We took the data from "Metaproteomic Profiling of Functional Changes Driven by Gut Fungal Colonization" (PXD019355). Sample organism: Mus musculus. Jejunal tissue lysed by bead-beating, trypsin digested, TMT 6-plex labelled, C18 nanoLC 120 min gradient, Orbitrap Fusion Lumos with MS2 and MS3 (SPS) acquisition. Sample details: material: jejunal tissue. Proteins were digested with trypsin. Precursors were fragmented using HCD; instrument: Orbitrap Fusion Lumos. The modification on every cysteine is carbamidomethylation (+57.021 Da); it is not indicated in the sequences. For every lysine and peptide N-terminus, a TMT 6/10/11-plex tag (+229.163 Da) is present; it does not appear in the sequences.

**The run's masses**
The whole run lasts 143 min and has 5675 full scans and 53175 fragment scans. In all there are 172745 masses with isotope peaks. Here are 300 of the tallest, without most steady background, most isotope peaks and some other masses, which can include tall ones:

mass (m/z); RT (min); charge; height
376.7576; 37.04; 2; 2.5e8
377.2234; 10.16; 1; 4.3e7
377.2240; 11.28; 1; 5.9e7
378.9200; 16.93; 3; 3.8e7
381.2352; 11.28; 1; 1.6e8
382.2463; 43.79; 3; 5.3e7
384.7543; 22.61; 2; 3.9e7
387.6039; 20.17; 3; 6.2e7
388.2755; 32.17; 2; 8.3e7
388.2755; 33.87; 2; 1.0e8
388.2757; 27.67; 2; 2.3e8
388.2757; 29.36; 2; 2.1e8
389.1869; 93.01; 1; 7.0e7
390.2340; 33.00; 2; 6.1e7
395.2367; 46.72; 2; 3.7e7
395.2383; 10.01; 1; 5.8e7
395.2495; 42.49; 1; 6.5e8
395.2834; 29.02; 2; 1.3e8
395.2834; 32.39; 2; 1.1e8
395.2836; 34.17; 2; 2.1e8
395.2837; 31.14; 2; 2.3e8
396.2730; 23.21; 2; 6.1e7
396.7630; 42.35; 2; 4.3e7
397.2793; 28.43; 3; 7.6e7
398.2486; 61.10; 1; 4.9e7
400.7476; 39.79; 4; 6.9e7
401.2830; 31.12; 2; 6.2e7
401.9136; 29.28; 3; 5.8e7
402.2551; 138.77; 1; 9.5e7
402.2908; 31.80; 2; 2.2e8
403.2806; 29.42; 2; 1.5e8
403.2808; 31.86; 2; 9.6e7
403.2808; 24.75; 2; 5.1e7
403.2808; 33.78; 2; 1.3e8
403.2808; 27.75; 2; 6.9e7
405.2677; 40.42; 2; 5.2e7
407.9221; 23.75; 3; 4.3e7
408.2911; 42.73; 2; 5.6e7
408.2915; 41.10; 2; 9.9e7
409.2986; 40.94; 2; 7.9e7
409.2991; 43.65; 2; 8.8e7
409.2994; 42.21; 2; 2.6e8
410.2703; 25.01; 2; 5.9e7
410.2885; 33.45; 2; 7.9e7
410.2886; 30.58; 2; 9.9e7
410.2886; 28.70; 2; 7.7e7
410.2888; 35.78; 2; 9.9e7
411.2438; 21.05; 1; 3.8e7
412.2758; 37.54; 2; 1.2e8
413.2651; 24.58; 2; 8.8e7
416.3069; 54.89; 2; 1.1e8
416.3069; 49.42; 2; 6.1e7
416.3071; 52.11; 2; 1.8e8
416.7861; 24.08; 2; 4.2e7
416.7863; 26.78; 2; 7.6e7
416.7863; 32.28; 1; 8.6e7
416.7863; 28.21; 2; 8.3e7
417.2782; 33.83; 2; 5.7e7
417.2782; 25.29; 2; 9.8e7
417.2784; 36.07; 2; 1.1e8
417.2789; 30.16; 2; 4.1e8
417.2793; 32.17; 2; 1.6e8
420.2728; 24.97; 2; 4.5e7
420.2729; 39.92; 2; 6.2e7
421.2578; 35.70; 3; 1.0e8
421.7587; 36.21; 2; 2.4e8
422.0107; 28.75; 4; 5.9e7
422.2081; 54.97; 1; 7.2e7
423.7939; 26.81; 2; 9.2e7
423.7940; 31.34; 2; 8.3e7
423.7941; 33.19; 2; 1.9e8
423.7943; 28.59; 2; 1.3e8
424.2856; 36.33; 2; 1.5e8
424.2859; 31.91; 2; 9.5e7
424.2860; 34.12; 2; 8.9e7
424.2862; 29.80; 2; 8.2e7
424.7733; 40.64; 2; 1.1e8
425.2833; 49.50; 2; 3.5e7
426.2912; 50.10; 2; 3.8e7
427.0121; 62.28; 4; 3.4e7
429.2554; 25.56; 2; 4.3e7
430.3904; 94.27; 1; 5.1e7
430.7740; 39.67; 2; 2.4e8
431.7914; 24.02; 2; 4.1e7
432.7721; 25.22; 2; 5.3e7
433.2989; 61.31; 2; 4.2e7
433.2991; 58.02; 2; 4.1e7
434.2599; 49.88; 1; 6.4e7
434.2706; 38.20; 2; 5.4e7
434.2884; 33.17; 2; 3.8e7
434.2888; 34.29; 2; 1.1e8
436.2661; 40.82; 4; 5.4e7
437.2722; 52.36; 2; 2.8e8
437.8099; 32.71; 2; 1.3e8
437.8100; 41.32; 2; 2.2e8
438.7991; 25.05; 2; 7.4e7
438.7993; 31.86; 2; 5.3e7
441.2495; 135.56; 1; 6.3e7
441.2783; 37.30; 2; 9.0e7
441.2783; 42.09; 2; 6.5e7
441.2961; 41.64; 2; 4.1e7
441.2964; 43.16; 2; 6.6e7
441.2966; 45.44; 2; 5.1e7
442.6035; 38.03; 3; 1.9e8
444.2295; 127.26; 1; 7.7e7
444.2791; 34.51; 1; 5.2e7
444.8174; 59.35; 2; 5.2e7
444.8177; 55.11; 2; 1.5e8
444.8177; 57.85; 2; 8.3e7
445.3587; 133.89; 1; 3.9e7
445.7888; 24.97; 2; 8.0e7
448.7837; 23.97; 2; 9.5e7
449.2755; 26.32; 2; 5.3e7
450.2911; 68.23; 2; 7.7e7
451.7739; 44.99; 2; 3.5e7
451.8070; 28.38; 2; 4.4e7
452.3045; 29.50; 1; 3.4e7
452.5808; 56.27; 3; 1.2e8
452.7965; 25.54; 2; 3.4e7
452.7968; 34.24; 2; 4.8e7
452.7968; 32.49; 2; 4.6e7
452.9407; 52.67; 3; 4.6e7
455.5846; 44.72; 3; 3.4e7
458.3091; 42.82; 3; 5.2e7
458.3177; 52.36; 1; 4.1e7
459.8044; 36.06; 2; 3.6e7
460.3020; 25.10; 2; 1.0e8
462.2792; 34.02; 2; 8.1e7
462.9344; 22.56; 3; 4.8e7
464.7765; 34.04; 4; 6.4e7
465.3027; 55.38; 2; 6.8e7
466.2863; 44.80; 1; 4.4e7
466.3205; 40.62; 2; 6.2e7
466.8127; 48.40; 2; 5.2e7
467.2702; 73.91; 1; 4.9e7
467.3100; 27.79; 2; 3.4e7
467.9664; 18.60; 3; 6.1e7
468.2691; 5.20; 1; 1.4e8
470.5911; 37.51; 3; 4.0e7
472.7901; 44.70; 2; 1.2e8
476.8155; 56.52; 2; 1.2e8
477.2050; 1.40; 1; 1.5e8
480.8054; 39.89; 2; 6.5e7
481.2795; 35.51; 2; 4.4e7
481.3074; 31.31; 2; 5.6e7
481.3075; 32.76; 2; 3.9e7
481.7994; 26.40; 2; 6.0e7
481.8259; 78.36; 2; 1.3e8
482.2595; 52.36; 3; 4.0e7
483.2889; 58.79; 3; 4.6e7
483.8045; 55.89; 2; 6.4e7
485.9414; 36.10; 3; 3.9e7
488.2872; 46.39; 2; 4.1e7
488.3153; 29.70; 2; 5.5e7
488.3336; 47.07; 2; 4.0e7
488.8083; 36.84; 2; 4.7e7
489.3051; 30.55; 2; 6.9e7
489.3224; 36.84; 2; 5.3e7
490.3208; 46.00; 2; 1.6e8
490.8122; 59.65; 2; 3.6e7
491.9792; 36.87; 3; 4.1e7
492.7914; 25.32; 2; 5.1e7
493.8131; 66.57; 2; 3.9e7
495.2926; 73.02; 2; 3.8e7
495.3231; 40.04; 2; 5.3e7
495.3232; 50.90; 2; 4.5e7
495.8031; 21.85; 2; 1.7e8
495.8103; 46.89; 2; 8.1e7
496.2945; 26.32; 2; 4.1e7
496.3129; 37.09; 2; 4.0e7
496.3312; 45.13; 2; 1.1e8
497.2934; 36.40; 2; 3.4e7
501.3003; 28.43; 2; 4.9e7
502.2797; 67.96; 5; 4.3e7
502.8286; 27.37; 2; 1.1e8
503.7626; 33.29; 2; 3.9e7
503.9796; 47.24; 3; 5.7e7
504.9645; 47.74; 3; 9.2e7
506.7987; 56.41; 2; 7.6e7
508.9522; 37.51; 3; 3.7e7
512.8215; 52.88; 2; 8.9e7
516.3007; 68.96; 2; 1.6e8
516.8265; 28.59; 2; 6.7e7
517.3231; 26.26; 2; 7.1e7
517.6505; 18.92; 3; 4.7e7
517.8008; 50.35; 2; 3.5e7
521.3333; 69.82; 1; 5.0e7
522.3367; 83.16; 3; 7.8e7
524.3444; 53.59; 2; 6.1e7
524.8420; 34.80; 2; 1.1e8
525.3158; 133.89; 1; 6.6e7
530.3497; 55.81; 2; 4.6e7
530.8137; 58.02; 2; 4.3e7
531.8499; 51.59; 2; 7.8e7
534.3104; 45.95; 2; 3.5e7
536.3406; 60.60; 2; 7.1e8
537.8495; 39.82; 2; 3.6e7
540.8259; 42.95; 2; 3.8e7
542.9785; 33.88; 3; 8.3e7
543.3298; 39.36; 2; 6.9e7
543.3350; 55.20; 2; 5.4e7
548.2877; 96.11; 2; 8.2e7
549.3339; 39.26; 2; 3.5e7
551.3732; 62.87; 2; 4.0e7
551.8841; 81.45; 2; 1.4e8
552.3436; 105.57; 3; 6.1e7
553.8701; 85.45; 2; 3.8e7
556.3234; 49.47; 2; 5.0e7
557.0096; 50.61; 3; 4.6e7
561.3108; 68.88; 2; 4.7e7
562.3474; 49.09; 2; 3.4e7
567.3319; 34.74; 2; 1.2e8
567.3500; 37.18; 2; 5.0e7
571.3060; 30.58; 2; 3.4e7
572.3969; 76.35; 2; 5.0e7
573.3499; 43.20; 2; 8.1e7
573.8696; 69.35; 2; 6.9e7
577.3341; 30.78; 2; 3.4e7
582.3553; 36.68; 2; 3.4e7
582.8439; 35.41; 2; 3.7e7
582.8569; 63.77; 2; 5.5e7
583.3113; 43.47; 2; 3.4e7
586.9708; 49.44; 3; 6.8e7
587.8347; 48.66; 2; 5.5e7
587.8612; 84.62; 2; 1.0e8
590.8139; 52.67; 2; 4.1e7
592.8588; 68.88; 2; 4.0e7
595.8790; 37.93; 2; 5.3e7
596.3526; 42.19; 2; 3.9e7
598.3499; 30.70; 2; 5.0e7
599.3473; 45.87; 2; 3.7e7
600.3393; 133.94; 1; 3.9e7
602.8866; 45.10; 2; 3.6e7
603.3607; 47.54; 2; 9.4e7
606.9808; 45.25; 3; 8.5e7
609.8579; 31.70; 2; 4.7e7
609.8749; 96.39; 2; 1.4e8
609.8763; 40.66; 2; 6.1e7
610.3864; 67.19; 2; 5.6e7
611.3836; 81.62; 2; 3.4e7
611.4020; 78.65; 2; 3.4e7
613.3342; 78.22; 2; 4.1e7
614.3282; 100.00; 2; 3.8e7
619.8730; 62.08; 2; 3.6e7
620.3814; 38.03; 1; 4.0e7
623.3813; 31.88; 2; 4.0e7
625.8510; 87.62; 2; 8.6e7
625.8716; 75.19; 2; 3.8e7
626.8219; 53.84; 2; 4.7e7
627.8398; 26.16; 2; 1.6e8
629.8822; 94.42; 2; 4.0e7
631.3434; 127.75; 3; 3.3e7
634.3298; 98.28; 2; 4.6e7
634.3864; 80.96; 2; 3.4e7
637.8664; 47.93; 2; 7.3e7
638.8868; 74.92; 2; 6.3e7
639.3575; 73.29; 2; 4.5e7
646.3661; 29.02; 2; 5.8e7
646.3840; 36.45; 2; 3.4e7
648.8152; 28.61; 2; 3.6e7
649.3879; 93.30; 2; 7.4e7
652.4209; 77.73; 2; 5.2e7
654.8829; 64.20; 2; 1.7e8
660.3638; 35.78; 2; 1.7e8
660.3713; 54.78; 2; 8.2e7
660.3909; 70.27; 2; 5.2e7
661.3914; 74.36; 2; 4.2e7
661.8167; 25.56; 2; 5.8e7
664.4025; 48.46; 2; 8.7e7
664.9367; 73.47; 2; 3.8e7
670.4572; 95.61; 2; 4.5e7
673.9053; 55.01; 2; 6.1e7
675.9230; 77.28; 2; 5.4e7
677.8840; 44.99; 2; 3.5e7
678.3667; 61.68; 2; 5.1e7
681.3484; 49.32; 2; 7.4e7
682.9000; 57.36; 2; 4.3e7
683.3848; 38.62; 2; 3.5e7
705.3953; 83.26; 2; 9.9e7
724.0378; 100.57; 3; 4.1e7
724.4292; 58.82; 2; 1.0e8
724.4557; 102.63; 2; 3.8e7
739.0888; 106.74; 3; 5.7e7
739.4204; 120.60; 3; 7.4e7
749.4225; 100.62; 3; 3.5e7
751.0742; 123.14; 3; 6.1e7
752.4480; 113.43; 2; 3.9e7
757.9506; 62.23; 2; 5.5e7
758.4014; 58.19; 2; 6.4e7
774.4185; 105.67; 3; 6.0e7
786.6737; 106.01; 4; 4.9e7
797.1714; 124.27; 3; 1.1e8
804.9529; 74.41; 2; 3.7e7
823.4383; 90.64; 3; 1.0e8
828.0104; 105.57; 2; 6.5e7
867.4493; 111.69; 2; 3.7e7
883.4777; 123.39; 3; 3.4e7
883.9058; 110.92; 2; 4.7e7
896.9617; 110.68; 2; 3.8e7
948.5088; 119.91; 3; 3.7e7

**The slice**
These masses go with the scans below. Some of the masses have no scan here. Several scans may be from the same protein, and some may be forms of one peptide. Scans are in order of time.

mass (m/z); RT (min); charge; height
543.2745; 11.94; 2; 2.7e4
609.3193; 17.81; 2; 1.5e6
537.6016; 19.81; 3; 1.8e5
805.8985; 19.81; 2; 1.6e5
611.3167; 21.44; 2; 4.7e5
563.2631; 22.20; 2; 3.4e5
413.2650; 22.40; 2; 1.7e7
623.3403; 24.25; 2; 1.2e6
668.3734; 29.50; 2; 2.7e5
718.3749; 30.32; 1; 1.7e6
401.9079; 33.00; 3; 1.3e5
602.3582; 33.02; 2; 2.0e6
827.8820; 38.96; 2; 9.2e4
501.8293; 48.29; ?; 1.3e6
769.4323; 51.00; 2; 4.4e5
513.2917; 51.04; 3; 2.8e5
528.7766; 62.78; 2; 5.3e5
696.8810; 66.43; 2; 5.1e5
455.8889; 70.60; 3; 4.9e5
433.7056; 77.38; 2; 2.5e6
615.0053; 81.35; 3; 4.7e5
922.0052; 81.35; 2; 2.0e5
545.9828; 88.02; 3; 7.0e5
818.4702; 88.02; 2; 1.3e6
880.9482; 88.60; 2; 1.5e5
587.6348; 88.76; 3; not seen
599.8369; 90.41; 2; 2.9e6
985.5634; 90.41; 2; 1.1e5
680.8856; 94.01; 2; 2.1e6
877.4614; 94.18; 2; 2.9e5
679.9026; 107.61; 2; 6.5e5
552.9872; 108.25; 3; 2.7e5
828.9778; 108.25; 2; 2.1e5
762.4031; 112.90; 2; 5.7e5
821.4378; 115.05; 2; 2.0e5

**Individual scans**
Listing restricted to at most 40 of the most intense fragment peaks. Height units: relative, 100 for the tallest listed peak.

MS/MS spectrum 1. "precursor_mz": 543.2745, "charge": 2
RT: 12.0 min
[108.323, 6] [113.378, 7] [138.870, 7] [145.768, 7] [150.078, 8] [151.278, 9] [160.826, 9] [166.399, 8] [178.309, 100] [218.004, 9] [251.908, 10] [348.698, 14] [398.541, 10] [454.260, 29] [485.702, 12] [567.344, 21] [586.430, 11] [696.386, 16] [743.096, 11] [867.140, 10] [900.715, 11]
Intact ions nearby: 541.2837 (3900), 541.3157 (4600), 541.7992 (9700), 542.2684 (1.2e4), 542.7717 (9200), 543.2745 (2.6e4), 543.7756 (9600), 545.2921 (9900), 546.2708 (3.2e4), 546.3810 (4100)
Fragment ions: 454.26 (b2 +SH), 567.34 (b3 +I), 696.39 (b4 +E), 348.70 (b4++)
Sequences that fit:
  SHIEENQ (0.80)
Protein: Regulator of microtubule dynamics protein 3 (Rmdn3, Q3UJU9), if the peptide is right

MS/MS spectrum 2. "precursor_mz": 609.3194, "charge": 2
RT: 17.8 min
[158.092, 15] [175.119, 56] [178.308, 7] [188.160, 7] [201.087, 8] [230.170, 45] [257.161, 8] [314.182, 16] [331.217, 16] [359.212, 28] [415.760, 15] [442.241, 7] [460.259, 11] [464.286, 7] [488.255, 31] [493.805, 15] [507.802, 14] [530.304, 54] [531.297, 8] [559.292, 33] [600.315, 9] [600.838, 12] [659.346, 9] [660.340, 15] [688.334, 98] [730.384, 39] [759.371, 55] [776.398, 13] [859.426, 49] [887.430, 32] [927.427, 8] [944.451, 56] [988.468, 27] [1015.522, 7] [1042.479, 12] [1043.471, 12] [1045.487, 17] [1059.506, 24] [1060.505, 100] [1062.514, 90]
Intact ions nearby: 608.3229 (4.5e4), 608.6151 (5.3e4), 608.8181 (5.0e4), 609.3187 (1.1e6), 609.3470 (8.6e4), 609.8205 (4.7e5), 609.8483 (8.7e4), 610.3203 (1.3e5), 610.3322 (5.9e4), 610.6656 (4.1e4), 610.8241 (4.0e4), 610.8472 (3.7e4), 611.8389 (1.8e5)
Fragment ions: 175.12 (y1 +R), 530.30 (y5), 659.35 (y6 +E), 730.38 (y7 +A), 859.43 (y8 +E), 359.21 (b1 +E), 488.26 (b2 +E), 559.29 (b3 +A), 688.33 (b4 +E), 759.37 (b5 +A), 887.43 (b6 +Q), 944.45 (b7 +G), 158.09 (y1-NH3), 257.16 (y2-NH3), 314.18 (y3-NH3), 442.24 (y4-NH3), 927.43 (b7-NH3), 331.22 (a1), 460.26 (a2), 531.30 (a3), 660.34 (a4), 600.32 (parent-H2O++), 201.09 (int EA), 230.17 (whole tag)
Sequences that fit:
  EEAEAQGVR (0.99)
Protein: Hepatoma-derived growth factor (Hdgf, P51859)

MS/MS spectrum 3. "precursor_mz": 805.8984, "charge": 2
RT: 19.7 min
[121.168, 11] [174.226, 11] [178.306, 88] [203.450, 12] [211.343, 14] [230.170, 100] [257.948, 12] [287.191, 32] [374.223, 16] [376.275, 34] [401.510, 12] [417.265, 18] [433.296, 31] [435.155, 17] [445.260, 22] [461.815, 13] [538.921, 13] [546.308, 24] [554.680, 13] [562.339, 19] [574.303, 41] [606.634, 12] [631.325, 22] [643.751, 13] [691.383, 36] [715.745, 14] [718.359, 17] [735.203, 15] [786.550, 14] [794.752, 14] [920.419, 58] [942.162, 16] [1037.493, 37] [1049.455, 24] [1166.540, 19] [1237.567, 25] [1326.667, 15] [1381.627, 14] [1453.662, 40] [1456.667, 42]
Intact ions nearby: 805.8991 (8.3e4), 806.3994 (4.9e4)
Fragment ions: 376.28 (y1 +K), 433.30 (y2 +G), 562.34 (y3 +E), 691.38 (y4 +E), 1037.49 (y8), 1166.54 (y9 +E), 1237.57 (y10 +A), 287.19 (b1 +G), 374.22 (b2 +S), 445.26 (b3 +A), 574.30 (b4 +E), 631.33 (b5 +G), 718.36 (b6 +S), 920.42 (b8 +SD), 1049.46 (b9 +E), 417.27 (a3), 546.31 (a4), 230.17 (whole tag)
Sequences that fit:
  GSAEGSSDEEGK (0.99)
Protein: Hepatoma-derived growth factor (Hdgf, P51859)

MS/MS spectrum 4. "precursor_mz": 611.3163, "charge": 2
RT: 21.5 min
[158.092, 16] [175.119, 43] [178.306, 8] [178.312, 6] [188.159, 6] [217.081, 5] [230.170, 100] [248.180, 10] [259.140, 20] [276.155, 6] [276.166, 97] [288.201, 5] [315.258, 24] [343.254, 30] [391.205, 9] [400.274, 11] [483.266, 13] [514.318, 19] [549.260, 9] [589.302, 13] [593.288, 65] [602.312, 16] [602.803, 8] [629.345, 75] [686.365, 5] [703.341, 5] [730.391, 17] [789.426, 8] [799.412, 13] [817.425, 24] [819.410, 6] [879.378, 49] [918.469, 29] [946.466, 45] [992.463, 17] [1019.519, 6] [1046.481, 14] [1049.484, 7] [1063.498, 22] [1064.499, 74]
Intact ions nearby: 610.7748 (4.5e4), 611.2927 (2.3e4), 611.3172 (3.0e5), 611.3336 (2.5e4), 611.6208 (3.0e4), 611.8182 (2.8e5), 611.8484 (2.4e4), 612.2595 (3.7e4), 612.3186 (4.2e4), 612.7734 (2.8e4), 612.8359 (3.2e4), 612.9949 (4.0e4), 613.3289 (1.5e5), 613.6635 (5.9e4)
Fragment ions: 175.12 (y1 +R), 276.17 (y2 +T), 593.29 (y5 +TSE), 879.38 (y8 +GND), 343.25 (b1 +I), 400.27 (b2 +G), 514.32 (b3 +N), 629.35 (b4 +D), 730.39 (b5 +T), 817.43 (b6 +S), 946.47 (b7 +E), 158.09 (y1-NH3), 259.14 (y2-NH3), 799.41 (b6-H2O), 315.26 (a1), 789.43 (a6), 918.47 (a7), 602.31 (parent-H2O++), 602.80 (parent-NH3++), 217.08 (int DT), 230.17 (whole tag)
Sequences that fit:
  IGNDTSETR (0.99)
Protein: Protein-glutamine gamma-glutamyltransferase 2 (Tgm2, P21981)

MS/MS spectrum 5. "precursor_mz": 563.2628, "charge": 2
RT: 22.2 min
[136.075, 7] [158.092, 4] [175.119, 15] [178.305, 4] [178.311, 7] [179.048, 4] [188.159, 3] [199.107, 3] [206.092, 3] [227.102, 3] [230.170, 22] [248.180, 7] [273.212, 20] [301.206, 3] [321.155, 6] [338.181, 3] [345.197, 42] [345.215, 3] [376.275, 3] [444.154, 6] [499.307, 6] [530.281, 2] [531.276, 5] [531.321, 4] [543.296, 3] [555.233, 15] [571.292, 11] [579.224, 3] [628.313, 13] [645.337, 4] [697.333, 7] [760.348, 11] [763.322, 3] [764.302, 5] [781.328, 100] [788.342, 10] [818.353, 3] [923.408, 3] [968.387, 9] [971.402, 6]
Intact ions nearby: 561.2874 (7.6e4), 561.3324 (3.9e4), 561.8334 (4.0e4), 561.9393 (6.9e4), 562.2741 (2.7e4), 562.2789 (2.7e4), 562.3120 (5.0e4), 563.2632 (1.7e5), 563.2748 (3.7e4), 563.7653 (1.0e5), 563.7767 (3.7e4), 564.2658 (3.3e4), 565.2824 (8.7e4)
Fragment ions: 175.12 (y1 +R), 338.18 (y2 +Y), 555.23 (y4 +GC), 781.33 (y6 +PE), 345.20 (b1 +D), 571.29 (b3 +PE), 628.31 (b4 +G), 788.34 (b5 +C), 158.09 (y1-NH3), 321.16 (y2-NH3), 763.32 (y6-H2O), 764.30 (y6-NH3), 543.30 (a3), 760.35 (a5), 199.11 (int PE-CO), 227.10 (int PE), 444.15 (int PEGC), 136.08 (imm(Y)), 230.17 (whole tag)
Sequences that fit:
  DPEGCYR (0.98)
Protein: Cytochrome c oxidase assembly factor 7 (Coa7, Q921H9)

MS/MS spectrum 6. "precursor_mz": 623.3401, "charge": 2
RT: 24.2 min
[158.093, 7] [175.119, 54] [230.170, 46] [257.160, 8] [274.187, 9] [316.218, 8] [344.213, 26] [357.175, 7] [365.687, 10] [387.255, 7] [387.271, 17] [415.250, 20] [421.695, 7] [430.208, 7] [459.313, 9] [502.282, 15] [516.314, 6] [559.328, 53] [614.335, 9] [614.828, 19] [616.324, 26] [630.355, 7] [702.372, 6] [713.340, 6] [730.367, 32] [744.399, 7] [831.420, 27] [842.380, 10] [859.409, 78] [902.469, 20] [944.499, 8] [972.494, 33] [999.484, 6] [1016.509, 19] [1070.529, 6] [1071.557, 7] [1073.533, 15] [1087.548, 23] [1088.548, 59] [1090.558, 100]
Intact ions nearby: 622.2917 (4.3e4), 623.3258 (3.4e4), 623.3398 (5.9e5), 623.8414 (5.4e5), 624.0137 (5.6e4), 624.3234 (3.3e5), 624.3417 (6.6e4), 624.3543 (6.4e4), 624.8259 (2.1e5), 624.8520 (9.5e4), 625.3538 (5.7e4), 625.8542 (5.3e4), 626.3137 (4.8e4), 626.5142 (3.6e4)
Fragment ions: 175.12 (y1 +R), 274.19 (y2 +V), 387.27 (y3 +L), 516.31 (y4 +E), 630.36 (y5 +N), 744.40 (y6 +N), 902.47 (y8 +AS), 344.21 (b1 +N), 415.25 (b2 +A), 502.28 (b3 +S), 616.32 (b4 +N), 730.37 (b5 +N), 859.41 (b6 +E), 972.49 (b7 +L), 1071.56 (b8 +V), 158.09 (y1-NH3), 257.16 (y2-NH3), 713.34 (b5-NH3), 842.38 (b6-NH3), 316.22 (a1), 387.26 (a2), 702.37 (a5), 831.42 (a6), 944.50 (a7), 614.34 (parent-H2O++), 614.83 (parent-NH3++), 357.18 (int NEL), 230.17 (whole tag)
Sequences that fit:
  NASNNELVR (0.99)
Protein: Small ribosomal subunit protein eS8 (Rps8, P62242)

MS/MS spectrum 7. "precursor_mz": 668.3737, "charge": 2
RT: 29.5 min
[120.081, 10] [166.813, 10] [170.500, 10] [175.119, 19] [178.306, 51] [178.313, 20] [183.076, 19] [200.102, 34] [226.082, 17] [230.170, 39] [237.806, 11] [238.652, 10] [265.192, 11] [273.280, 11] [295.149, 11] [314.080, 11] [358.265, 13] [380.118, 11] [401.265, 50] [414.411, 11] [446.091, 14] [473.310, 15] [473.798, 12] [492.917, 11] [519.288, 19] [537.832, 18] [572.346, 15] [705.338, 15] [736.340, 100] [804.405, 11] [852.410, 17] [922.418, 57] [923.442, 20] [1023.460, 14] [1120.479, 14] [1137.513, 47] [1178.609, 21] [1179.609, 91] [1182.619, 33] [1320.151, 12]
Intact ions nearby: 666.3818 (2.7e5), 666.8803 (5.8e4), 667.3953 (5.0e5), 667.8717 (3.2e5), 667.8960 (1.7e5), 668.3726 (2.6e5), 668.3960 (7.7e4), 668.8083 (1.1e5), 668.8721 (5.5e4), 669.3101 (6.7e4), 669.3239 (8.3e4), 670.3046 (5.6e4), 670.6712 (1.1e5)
Fragment ions: no assignments
Sequences that fit: none found

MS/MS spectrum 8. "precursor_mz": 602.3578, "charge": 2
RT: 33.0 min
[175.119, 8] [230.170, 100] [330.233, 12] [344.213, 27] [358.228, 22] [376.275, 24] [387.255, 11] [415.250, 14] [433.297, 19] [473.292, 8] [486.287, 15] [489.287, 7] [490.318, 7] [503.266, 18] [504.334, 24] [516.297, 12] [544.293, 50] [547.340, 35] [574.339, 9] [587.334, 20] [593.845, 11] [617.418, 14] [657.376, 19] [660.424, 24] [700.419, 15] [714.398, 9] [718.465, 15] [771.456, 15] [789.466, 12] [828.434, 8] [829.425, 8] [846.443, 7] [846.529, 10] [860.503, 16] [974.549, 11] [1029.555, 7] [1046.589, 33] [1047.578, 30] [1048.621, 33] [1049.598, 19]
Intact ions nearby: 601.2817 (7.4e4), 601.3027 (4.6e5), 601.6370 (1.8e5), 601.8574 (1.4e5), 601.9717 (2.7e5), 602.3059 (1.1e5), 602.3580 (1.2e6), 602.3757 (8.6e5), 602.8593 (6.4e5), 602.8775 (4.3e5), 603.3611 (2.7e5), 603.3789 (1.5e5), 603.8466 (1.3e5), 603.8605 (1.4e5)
Fragment ions: 376.28 (y1 +K), 490.32 (y2 +N), 547.34 (y3 +G), 660.42 (y4 +I), 789.47 (y5 +E), 860.50 (y6 +A), 344.21 (b1 +N), 415.25 (b2 +A), 544.29 (b3 +E), 657.38 (b4 +I), 714.40 (b5 +G), 828.43 (b6 +N), 473.29 (y2-NH3), 771.46 (y5-H2O), 387.26 (a2), 516.30 (a3), 593.85 (parent-NH3++), 230.17 (whole tag)
Sequences that fit:
  NAEIGNK (0.99)
Protein: Dolichyl-diphosphooligosaccharide--protein glycosyltransferase subunit STT3A (Stt3a, P46978) (or a close relative)

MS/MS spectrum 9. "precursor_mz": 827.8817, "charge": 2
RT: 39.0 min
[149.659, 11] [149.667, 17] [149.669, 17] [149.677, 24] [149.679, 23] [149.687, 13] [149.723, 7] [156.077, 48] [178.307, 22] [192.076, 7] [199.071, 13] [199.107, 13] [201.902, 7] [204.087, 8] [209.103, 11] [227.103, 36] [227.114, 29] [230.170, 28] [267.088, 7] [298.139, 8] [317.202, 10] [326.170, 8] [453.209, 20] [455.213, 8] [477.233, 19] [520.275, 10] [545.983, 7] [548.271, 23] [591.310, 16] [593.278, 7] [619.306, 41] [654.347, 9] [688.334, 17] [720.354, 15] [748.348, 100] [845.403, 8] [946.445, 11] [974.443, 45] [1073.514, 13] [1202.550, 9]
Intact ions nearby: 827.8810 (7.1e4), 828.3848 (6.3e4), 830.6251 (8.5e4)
Fragment ions: 156.08 (y1 +H), 227.11 (y2 +A), 453.21 (y4 +PE), 317.20 (b1 +S), 477.23 (b2 +C), 548.27 (b3 +A), 619.31 (b4 +A), 748.35 (b5 +E), 845.40 (b6 +P), 974.44 (b7 +E), 1073.51 (b8 +V), 1202.55 (b9 +E), 209.10 (y2-H2O), 520.28 (a3), 591.31 (a4), 720.35 (a5), 946.45 (a7), 199.11 (int EP-CO), 227.10 (int EP), 298.14 (int AEP), 326.17 (int PEV), 455.21 (int EPEV), 230.17 (whole tag)
Sequences that fit:
  SCAAEPEVEPEAH (0.99)
Protein: Hepatoma-derived growth factor (Hdgf, P51859)

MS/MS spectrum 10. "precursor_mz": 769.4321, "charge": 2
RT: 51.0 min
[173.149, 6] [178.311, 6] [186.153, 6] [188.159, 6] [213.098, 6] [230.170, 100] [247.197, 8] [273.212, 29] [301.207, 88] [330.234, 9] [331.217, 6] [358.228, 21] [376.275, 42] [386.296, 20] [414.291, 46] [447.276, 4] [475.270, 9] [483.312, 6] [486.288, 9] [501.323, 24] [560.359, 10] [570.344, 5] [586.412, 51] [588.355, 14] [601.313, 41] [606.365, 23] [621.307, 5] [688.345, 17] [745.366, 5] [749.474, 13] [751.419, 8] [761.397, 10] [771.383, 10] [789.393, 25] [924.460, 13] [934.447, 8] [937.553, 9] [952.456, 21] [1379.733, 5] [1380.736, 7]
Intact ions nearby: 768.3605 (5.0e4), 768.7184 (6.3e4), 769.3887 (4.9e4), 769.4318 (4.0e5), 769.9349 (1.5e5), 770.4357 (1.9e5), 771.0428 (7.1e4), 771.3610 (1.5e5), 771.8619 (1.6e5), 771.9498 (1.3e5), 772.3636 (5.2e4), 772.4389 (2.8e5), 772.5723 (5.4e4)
Fragment ions: 376.28 (y1 +K), 586.41 (y3 +PI), 749.47 (y4 +Y), 937.55 (y6 +ST), 358.23 (b1 +Q), 486.29 (b2 +Q), 601.31 (b3 +D), 688.35 (b4 +S), 789.39 (b5 +T), 952.46 (b6 +Y), 771.38 (b5-H2O), 934.45 (b6-H2O), 330.23 (a1), 761.40 (a5), 924.46 (a6), 230.17 (whole tag)
Sequences that fit:
  QQDSTYPIK (0.99)
Protein: Dolichyl-diphosphooligosaccharide--protein glycosyltransferase subunit STT3A (Stt3a, P46978)

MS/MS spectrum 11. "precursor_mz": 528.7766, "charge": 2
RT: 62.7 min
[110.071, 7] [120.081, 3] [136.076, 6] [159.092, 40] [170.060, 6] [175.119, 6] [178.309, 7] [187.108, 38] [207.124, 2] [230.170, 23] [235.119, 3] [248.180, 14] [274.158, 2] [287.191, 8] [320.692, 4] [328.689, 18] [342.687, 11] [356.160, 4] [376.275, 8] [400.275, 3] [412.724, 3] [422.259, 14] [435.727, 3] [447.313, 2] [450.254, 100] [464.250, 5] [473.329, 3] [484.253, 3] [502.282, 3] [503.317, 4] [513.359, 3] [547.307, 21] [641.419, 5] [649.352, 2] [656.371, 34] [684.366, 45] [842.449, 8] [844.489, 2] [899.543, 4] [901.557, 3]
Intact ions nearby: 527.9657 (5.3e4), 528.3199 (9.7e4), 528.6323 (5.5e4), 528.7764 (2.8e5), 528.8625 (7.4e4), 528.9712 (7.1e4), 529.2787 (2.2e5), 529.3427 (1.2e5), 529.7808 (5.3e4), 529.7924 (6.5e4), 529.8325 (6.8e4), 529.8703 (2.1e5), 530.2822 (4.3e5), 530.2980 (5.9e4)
Fragment ions: 187.11 (y2 +PA), 287.19 (b1 +G), 450.25 (b2 +Y), 547.31 (b3 +P), 684.37 (b4 +H), 342.69 (b4++), 435.73 (b5++ +W), 484.25 (b6++ +P), 422.26 (a2), 656.37 (a4), 207.12 (int PH-CO), 235.12 (int PH), 110.07 (imm(H)), 136.08 (imm(Y)), 159.09 (imm(W)), 230.17 (whole tag)
Sequences that fit:
  GYPHWPA (0.95)
Protein: Hepatoma-derived growth factor (Hdgf, P51859) (or a close relative)

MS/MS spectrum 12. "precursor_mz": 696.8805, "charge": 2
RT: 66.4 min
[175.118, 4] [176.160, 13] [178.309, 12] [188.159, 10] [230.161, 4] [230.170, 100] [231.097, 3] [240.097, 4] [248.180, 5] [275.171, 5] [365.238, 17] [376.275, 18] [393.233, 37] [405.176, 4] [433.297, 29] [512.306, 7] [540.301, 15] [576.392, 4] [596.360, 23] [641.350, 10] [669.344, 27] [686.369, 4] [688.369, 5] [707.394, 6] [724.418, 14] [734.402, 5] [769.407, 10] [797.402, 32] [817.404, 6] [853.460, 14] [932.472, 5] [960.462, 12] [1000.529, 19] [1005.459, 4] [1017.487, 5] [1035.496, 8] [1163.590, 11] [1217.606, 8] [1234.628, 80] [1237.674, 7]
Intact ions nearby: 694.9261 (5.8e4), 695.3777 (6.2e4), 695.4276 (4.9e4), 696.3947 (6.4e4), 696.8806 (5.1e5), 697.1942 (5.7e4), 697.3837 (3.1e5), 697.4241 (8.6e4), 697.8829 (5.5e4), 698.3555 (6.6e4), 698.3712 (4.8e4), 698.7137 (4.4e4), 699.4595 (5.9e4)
Fragment ions: 376.28 (y1 +K), 433.30 (y2 +G), 596.36 (y3 +Y), 724.42 (y4 +Q), 853.46 (y5 +E), 1000.53 (y6 +F), 393.23 (b1 +Y), 540.30 (b2 +F), 669.34 (b3 +E), 797.40 (b4 +Q), 960.46 (b5 +Y), 1017.49 (b6 +G), 707.39 (y4-NH3), 365.24 (a1), 512.31 (a2), 641.35 (a3), 769.41 (a4), 932.47 (a5), 688.37 (parent-NH3++), 405.18 (int FEQ), 230.17 (whole tag)
Sequences that fit:
  YFEQYGK (0.99)
Protein: Heterogeneous nuclear ribonucleoprotein A1 (Hnrnpa1, P49312)

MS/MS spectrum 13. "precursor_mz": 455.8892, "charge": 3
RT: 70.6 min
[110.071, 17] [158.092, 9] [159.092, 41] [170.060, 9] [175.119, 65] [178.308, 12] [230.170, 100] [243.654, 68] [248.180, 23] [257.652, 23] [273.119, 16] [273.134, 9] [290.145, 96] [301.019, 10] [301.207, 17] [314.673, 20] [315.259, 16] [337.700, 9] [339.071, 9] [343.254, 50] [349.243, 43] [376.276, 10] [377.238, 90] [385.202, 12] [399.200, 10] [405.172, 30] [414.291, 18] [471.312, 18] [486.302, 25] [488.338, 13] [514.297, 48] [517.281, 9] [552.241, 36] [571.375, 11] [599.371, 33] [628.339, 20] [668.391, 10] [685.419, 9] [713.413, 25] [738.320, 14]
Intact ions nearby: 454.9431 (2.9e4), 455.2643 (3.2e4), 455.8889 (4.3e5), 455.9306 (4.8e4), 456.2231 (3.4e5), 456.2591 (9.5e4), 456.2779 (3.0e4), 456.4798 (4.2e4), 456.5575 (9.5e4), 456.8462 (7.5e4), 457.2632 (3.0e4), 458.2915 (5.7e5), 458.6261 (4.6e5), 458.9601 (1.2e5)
Fragment ions: 175.12 (y1 +R), 290.15 (y2 +D), 405.17 (y3 +D), 552.24 (y4 +F), 738.32 (y5 +W), 377.24 (b1 +F), 514.30 (b2 +H), 257.65 (b2++), 628.34 (b3 +N), 314.67 (b3++), 158.09 (y1-NH3), 273.12 (y2-NH3), 399.20 (b4-NH3++), 349.24 (a1), 486.30 (a2), 110.07 (imm(H)), 159.09 (imm(W)), 230.17 (whole tag)
Sequences that fit:
  FHNWFDDR (0.99)
Protein: Dolichyl-diphosphooligosaccharide--protein glycosyltransferase subunit STT3A (Stt3a, P46978)

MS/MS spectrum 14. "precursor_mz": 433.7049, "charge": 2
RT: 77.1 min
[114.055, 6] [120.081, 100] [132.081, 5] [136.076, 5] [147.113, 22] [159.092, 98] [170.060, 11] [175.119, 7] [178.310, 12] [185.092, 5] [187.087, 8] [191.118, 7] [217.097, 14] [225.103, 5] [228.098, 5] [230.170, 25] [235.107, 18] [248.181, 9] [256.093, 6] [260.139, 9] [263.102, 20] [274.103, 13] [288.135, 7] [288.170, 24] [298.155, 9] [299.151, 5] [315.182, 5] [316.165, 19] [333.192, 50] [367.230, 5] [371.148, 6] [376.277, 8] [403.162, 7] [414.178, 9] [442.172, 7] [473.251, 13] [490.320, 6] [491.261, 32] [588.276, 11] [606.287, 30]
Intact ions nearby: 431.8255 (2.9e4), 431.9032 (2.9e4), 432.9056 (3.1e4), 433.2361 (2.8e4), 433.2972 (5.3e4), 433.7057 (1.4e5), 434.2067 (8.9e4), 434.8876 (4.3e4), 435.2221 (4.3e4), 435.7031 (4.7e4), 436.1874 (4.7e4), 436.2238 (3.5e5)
Fragment ions: no assignments
Sequences that fit: none found

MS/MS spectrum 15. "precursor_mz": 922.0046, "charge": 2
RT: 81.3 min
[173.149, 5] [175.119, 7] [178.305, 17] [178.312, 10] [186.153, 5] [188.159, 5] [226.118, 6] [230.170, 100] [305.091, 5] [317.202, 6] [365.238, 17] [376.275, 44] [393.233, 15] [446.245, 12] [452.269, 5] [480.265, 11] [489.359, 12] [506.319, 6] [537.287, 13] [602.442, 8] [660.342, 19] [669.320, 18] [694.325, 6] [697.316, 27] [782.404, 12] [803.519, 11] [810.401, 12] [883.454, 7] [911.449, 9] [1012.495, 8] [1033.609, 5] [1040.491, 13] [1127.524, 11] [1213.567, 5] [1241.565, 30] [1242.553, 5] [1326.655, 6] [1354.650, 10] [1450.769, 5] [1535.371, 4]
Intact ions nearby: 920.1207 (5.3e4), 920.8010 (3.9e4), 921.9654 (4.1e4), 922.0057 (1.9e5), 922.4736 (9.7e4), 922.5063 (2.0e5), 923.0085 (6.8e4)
Fragment ions: 376.28 (y1 +K), 489.36 (y2 +I), 602.44 (y3 +L), 803.52 (y5 +SN), 1033.61 (y7 +TE), 1450.77 (y11), 393.23 (b1 +Y), 480.27 (b2 +S), 537.29 (b3 +G), 697.32 (b4 +C), 810.40 (b5 +L), 911.45 (b6 +T), 1040.49 (b7 +E), 1127.52 (b8 +S), 1241.57 (b9 +N), 1354.65 (b10 +L), 365.24 (a1), 452.27 (a2), 669.32 (a4), 782.40 (a5), 883.45 (a6), 1012.50 (a7), 1213.57 (a9), 1326.66 (a10), 305.09 (int SGC), 230.17 (whole tag)
Sequences that fit:
  YSGCLTESNLIK (0.99)
Protein: Protein-glutamine gamma-glutamyltransferase 2 (Tgm2, P21981)

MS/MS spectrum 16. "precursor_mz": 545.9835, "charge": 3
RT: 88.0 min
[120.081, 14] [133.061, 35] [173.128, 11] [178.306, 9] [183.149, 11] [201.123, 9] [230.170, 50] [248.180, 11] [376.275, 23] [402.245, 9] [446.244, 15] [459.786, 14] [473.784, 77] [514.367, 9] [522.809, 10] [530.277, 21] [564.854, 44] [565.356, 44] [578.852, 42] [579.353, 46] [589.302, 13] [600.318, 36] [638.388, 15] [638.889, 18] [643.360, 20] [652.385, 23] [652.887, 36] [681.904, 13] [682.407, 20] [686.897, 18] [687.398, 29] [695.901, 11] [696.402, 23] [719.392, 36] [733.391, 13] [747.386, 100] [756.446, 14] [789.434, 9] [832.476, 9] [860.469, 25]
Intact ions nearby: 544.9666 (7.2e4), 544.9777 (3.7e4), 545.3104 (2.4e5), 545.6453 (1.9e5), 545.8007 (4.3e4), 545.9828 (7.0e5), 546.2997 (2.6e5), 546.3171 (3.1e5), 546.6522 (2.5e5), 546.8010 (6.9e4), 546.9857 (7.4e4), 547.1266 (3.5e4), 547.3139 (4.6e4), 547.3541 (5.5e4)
Fragment ions: 402.25 (y3 +LNR), 530.28 (b3 +DGQ), 643.36 (b4 +L), 756.45 (b5 +L), 230.17 (whole tag)
Sequences that fit:
  DGQLLIHLDLNR (0.90)
Protein: Putative helicase MOV-10 (Mov10, P23249)

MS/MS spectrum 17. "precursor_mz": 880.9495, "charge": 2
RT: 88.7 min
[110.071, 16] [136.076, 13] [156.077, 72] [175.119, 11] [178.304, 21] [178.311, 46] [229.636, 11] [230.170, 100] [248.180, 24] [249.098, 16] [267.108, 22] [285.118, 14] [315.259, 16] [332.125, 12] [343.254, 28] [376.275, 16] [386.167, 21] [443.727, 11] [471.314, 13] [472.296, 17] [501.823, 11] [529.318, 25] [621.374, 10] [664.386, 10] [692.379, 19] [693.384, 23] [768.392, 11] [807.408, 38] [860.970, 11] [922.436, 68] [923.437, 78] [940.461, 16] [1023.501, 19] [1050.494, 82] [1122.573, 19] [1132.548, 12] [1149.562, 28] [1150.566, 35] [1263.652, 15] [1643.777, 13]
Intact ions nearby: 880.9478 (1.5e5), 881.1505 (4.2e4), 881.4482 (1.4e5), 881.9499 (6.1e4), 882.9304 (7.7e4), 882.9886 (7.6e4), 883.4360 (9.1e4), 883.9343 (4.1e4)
Fragment ions: 156.08 (y1 +H), 285.12 (y2 +E), 386.17 (y3 +T), 343.25 (b1 +I), 472.30 (b2 +E), 529.32 (b3 +G), 692.38 (b4 +Y), 807.41 (b5 +D), 922.44 (b6 +D), 1050.49 (b7 +Q), 1149.56 (b8 +V), 267.11 (y2-H2O), 315.26 (a1), 664.39 (a4), 110.07 (imm(H)), 136.08 (imm(Y)), 230.17 (whole tag), 923.44 (b6 M+1), 1150.57 (b8 M+1)
Sequences that fit:
  IEGYDDQVLITEH (0.99)
Protein: F-actin-capping protein subunit alpha-1 (Capza1, P47753)

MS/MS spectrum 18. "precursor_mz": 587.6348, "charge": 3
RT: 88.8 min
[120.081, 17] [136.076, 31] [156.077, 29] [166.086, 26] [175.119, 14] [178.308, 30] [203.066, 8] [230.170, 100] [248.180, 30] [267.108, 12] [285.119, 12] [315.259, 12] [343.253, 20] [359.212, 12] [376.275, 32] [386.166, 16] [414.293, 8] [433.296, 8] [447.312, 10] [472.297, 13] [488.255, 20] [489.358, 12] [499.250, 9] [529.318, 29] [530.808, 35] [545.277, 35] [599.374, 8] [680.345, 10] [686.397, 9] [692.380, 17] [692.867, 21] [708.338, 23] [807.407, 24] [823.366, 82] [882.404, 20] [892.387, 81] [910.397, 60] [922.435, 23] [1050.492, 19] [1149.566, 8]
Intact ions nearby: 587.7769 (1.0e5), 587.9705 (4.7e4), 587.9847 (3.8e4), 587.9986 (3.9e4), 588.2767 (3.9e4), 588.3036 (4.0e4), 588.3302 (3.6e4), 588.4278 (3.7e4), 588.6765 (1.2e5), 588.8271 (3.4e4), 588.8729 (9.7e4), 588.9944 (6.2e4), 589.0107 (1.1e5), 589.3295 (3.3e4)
The same neutral mass as scan 17, in a different charge state and at about the same time. Shared peaks include that scan's b4, b5, b6, b7, b8, y1, y2 and y3.
Fragment ions: 156.08 (y1 +H), 285.12 (y2 +E), 386.17 (y3 +T), 499.25 (y4 +I), 343.25 (b1 +I), 472.30 (b2 +E), 529.32 (b3 +G), 692.38 (b4 +Y), 807.41 (b5 +D), 922.44 (b6 +D), 1050.49 (b7 +Q), 1149.57 (b8 +V), 267.11 (y2-H2O), 315.26 (a1), 136.08 (imm(Y)), 230.17 (whole tag)
Sequences that fit:
  IEGYDDQVLITEH (0.99)
Protein: F-actin-capping protein subunit alpha-1 (Capza1, P47753)

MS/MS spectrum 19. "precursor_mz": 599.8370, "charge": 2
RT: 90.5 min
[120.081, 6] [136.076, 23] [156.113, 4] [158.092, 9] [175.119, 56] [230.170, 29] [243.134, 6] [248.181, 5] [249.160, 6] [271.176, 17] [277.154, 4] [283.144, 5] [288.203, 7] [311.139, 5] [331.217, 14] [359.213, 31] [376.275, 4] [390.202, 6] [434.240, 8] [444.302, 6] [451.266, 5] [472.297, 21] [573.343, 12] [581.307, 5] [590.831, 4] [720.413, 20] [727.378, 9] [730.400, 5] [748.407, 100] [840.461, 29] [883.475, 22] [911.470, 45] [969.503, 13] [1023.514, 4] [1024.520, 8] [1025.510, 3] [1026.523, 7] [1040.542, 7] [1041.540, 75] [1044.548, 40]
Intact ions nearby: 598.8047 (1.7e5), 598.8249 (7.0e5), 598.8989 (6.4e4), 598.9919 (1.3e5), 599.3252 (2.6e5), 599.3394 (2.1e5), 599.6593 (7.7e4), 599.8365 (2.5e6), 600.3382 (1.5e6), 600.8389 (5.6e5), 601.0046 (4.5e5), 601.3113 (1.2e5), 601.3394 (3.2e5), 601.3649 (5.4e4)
Fragment ions: 175.12 (y1 +R), 288.20 (y2 +L), 451.27 (y3 +Y), 727.38 (y5 +EF), 840.46 (y6 +L), 359.21 (b1 +E), 472.30 (b2 +L), 748.41 (b4 +EF), 911.47 (b5 +Y), 158.09 (y1-NH3), 271.18 (y2-NH3), 434.24 (y3-NH3), 581.31 (y4-NH3), 730.40 (b4-H2O), 331.22 (a1), 444.30 (a2), 573.34 (a3), 720.41 (a4), 883.48 (a5), 590.83 (parent-H2O++), 243.13 (int LE), 249.16 (int YL-CO), 277.15 (int YL), 283.14 (int FY-CO), 311.14 (int FY), 390.20 (int LEF), 120.08 (imm(F)), 136.08 (imm(Y)), 230.17 (whole tag)
Sequences that fit:
  ELEFYLR (0.90)
Protein: Small ribosomal subunit protein eS8 (Rps8, P62242)

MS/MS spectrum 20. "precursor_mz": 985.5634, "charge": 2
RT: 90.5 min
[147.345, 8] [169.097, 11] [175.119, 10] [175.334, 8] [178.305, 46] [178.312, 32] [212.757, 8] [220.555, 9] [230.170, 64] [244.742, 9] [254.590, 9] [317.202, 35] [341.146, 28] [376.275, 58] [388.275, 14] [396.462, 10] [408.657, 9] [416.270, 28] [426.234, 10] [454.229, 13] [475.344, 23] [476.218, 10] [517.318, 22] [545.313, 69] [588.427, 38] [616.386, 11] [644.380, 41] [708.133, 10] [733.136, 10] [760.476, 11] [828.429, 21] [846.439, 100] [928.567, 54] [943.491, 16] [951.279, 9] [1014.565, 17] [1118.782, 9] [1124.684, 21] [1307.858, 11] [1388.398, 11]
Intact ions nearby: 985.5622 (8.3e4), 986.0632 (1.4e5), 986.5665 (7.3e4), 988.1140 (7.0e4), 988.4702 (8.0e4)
Fragment ions: 376.28 (y1 +K), 475.34 (y2 +V), 588.43 (y3 +L), 760.48 (y5 +GD), 928.57 (y7 +PA), 1124.68 (y9 +PV), 317.20 (b1 +S), 416.27 (b2 +V), 545.31 (b3 +E), 644.38 (b4 +V), 846.44 (b6 +SD), 943.49 (b7 +P), 828.43 (b6-H2O), 388.28 (a2), 517.32 (a3), 616.39 (a4), 169.10 (int PA), 341.15 (int PAGD), 454.23 (int PAGDL), 230.17 (whole tag)
Sequences that fit:
  SVEVSDPVPAGDLVK (0.99)
Protein: Protein-glutamine gamma-glutamyltransferase 2 (Tgm2, P21981)

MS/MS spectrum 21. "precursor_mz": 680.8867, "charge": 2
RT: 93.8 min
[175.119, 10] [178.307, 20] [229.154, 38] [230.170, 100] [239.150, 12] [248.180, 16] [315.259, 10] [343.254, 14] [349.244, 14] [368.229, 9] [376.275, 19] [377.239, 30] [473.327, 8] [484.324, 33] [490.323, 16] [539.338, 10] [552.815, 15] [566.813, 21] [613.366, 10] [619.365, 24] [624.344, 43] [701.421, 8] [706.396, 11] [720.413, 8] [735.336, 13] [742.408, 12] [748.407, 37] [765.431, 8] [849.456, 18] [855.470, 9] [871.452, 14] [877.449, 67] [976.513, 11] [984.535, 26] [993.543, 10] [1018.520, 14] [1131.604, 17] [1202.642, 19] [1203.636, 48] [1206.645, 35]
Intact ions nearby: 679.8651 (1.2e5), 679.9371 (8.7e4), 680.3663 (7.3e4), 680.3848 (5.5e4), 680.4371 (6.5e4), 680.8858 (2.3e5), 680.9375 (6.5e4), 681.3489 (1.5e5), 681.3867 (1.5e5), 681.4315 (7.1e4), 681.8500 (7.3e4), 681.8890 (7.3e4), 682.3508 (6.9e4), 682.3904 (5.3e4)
Fragment ions: 229.15 (y2 +PL), 484.32 (y4 +VR), 613.37 (y5 +E), 742.41 (y6 +E), 871.45 (y7 +E), 984.54 (y8 +L), 377.24 (b1 +F), 490.32 (b2 +L), 619.37 (b3 +E), 748.41 (b4 +E), 877.45 (b5 +E), 976.51 (b6 +V), 566.81 (b7++ +R), 368.23 (y3-NH3), 349.24 (a1), 720.41 (a4), 849.46 (a5), 230.17 (whole tag)
Sequences that fit:
  FLEEEVRPL (0.99)
Protein: Adenylosuccinate lyase (Adsl, P54822)

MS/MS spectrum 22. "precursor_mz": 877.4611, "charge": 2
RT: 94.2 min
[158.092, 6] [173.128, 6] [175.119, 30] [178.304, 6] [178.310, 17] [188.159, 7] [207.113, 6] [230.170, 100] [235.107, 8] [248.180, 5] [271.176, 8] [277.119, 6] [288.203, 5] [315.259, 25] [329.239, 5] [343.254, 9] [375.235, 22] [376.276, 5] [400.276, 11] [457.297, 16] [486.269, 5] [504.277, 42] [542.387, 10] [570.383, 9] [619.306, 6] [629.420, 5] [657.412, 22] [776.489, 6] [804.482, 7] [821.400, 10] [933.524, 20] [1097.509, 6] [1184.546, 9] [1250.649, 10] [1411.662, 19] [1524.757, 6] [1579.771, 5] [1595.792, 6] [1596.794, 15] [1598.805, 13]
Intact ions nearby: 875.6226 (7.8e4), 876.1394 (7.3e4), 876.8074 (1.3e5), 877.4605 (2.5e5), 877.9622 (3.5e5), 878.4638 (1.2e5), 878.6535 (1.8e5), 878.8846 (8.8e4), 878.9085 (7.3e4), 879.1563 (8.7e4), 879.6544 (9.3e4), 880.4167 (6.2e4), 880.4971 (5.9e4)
Fragment ions: 175.12 (y1 +R), 288.20 (y2 +L), 375.24 (y3 +S), 504.28 (y4 +E), 619.31 (y5 +D), 821.40 (y7 +TT), 1097.51 (y9 +FE), 1184.55 (y10 +S), 1411.66 (y13 +GGL), 343.25 (b1 +I), 400.28 (b2 +G), 457.30 (b3 +G), 570.38 (b4 +L), 657.41 (b5 +S), 804.48 (b6 +F), 933.52 (b7 +E), 1250.65 (b10 +TTD), 158.09 (y1-NH3), 271.18 (y2-NH3), 486.27 (y4-H2O), 315.26 (a1), 542.39 (a4), 629.42 (a5), 776.49 (a6), 207.11 (int SF-CO), 235.11 (int SF), 277.12 (int FE), 230.17 (whole tag)
Sequences that fit:
  IGGLSFETTDESLR (0.99)
Protein: Heterogeneous nuclear ribonucleoprotein A1 (Hnrnpa1, P49312)

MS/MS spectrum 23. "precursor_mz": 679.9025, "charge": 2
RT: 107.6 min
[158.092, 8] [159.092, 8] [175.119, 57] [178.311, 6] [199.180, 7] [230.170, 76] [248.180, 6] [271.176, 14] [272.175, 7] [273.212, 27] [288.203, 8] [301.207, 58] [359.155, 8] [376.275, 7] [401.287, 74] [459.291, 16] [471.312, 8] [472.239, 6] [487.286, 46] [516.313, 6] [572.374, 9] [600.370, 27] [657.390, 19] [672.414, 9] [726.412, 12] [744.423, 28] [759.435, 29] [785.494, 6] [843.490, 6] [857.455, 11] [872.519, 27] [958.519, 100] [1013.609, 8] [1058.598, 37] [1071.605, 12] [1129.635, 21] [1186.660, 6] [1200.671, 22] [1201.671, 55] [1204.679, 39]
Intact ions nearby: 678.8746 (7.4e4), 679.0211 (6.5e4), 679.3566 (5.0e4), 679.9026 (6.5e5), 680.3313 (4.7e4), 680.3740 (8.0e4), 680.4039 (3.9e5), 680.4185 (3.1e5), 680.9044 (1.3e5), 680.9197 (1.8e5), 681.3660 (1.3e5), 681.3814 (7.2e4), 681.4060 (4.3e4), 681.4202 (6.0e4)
Fragment ions: 175.12 (y1 +R), 288.20 (y2 +L), 401.29 (y3 +I), 516.31 (y4 +D), 759.44 (y7 +GSV), 872.52 (y8 +I), 1058.60 (y9 +W), 301.21 (b1 +A), 487.29 (b2 +W), 600.37 (b3 +I), 657.39 (b4 +G), 744.42 (b5 +S), 843.49 (b6 +V), 958.52 (b7 +D), 1071.61 (b8 +I), 158.09 (y1-NH3), 271.18 (y2-NH3), 726.41 (b5-H2O), 273.21 (a1), 459.29 (a2), 572.37 (a3), 359.16 (int GSVD), 159.09 (imm(W)), 230.17 (whole tag)
Sequences that fit:
  AWIGSVDILR (0.99)
Protein: Protein-glutamine gamma-glutamyltransferase 2 (Tgm2, P21981)

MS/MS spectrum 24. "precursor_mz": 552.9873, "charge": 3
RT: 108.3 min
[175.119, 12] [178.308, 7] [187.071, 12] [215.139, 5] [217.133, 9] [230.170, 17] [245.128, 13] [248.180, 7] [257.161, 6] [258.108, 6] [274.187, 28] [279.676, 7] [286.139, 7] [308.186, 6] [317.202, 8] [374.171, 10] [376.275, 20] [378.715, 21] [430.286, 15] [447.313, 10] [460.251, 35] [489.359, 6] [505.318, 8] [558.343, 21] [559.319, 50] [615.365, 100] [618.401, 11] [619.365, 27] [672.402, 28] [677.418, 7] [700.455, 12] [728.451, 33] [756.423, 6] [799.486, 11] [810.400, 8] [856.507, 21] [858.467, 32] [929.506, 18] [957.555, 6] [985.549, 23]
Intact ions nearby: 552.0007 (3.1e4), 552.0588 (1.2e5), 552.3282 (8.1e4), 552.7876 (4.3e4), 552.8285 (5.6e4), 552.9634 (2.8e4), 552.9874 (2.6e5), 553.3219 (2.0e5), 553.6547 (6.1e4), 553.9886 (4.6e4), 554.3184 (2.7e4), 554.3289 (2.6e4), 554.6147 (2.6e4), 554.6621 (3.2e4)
Fragment ions: 175.12 (y1 +R), 274.19 (y2 +V), 460.25 (y4 +GE), 559.32 (y5 +V), 672.40 (y6 +I), 858.47 (y8 +GE), 929.51 (y9 +A), 317.20 (b1 +S), 430.29 (b2 +L), 558.34 (b3 +Q), 615.37 (b4 +G), 728.45 (b5 +L), 799.49 (b6 +A), 856.51 (b7 +G), 985.55 (b8 +E), 257.16 (y2-NH3), 700.46 (a5), 957.56 (a8), 187.07 (int GE), 258.11 (int AGE), 286.14 (int VGE), 230.17 (whole tag)
Sequences that fit:
  SLQGLAGEIVGEVR (0.99)
Protein: Regulator of microtubule dynamics protein 3 (Rmdn3, Q3UJU9)

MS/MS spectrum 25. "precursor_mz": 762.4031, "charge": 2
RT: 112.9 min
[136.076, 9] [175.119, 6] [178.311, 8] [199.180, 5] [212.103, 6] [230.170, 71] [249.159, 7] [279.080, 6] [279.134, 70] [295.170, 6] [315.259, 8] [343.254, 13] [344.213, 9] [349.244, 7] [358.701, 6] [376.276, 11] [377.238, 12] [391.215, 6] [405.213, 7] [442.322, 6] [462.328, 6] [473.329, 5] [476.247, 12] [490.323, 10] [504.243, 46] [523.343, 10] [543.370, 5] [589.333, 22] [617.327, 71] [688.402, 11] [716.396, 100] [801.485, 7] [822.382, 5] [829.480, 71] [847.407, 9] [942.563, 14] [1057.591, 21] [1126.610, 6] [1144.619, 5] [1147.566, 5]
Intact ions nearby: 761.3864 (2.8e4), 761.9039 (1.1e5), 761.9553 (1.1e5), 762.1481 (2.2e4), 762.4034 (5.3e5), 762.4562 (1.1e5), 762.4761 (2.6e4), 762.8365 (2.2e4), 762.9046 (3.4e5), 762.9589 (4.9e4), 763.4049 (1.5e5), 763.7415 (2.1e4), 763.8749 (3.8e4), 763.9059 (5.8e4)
Fragment ions: 279.13 (y2 +PY), 344.21 (b1 +N), 504.24 (b2 +C), 617.33 (b3 +I), 716.40 (b4 +V), 829.48 (b5 +L), 942.56 (b6 +I), 1057.59 (b7 +D), 1144.62 (b8 +S), 1126.61 (b8-H2O), 476.25 (a2), 589.33 (a3), 688.40 (a4), 801.49 (a5), 136.08 (imm(Y)), 230.17 (whole tag)
Sequences that fit:
  NCIVLIDSTPY (0.99)
Protein: Small ribosomal subunit protein eS8 (Rps8, P62242)

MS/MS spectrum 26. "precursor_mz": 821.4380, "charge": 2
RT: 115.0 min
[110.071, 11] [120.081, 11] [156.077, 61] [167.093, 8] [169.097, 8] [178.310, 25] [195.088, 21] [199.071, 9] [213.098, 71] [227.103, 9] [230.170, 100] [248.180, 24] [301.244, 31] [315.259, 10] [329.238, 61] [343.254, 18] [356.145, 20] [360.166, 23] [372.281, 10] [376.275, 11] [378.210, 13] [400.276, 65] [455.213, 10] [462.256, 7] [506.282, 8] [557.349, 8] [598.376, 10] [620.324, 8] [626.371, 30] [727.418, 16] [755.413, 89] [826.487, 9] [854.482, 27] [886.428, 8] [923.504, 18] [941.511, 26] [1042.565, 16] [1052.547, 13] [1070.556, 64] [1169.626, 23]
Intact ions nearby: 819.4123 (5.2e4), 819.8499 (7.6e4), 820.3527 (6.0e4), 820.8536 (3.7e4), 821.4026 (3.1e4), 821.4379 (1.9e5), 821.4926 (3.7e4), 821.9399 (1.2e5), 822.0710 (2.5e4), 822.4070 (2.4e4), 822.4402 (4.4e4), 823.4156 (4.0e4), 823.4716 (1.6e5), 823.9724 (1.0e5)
Fragment ions: 156.08 (y1 +H), 213.10 (y2 +G), 360.17 (y3 +F), 329.24 (b1 +V), 400.28 (b2 +A), 626.37 (b4 +PE), 755.41 (b5 +E), 854.48 (b6 +V), 941.51 (b7 +S), 1070.56 (b8 +E), 1169.63 (b9 +V), 195.09 (y2-H2O), 923.50 (b7-H2O), 1052.55 (b8-H2O), 301.24 (a1), 372.28 (a2), 598.38 (a4), 727.42 (a5), 826.49 (a6), 1042.57 (a8), 169.10 (int AP), 227.10 (int PE), 356.15 (int PEE), 455.21 (int PEEV), 110.07 (imm(H)), 120.08 (imm(F)), 230.17 (whole tag)
Sequences that fit:
  VAPEEVSEVIFGH (0.99)
Protein: Acetyl-CoA acetyltransferase, cytosolic (Acat2, Q8CAY6)

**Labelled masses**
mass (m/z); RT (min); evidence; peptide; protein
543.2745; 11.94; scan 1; SHIEENQ (uncertain); Rmdn3, if the peptide is right
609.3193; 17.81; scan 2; EEAEAQGVR; Hdgf
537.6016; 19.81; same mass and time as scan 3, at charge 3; GSAEGSSDEEGK; Hdgf
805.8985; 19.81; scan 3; GSAEGSSDEEGK; Hdgf
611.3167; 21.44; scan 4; IGNDTSETR; Tgm2
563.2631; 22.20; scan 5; DPEGCYR; Coa7
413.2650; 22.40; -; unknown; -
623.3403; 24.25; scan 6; NASNNELVR; Rps8
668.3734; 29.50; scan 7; unknown; -
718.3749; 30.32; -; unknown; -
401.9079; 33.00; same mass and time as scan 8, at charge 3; NAEIGNK; Stt3a (or a close relative)
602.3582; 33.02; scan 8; NAEIGNK; Stt3a (or a close relative)
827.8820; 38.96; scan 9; SCAAEPEVEPEAH; Hdgf
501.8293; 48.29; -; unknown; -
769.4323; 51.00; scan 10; QQDSTYPIK; Stt3a
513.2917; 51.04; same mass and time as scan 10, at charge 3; QQDSTYPIK; Stt3a
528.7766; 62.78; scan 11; GYPHWPA; Hdgf (or a close relative)
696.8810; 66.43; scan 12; YFEQYGK; Hnrnpa1
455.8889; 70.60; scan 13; FHNWFDDR; Stt3a
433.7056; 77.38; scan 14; unknown; -
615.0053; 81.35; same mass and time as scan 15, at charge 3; YSGCLTESNLIK; Tgm2
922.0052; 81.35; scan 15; YSGCLTESNLIK; Tgm2
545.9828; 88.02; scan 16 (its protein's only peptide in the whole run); DGQLLIHLDLNR; Mov10 (rests on one peptide)
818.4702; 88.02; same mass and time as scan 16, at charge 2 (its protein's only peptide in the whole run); DGQLLIHLDLNR; Mov10 (rests on one peptide)
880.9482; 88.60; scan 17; IEGYDDQVLITEH; Capza1
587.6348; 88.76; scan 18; IEGYDDQVLITEH; Capza1
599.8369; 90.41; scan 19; ELEFYLR; Rps8
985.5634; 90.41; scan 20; SVEVSDPVPAGDLVK; Tgm2
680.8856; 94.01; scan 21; FLEEEVRPL; Adsl
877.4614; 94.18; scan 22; IGGLSFETTDESLR; Hnrnpa1
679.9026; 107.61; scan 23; AWIGSVDILR; Tgm2
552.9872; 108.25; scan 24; SLQGLAGEIVGEVR; Rmdn3
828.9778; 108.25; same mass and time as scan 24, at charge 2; SLQGLAGEIVGEVR; Rmdn3
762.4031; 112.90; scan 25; NCIVLIDSTPY; Rps8
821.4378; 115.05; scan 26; VAPEEVSEVIFGH; Acat2

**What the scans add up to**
- Scans 2, 3, 9 and 11: 4 peptides of Hepatoma-derived growth factor (Hdgf, P51859). These scans cover residues 22-28, 107-119, 127-138 and 224-232 of its 237 residues. 1 of the peptides could also come from a close relative.
- Scans 4, 15, 20 and 23: 4 peptides of Protein-glutamine gamma-glutamyltransferase 2 (Tgm2, P21981). These scans cover residues 253-262, 495-503, 550-561 and 634-648 of its 686 residues.
- Scans 6, 19 and 25: 3 peptides of Small ribosomal subunit protein eS8 (Rps8, P62242). These scans cover residues 84-92, 99-109 and 194-200 of its 208 residues.
- Scans 8, 10 and 13: 3 peptides of Dolichyl-diphosphooligosaccharide--protein glycosyltransferase subunit STT3A (Stt3a, P46978). These scans cover residues 68-75, 445-453 and 665-671 of its 705 residues. 1 of the peptides could also come from a close relative.
- Scans 12 and 22: 2 peptides of Heterogeneous nuclear ribonucleoprotein A1 (Hnrnpa1, P49312). These scans cover residues 18-31 and 124-130 of its 320 residues.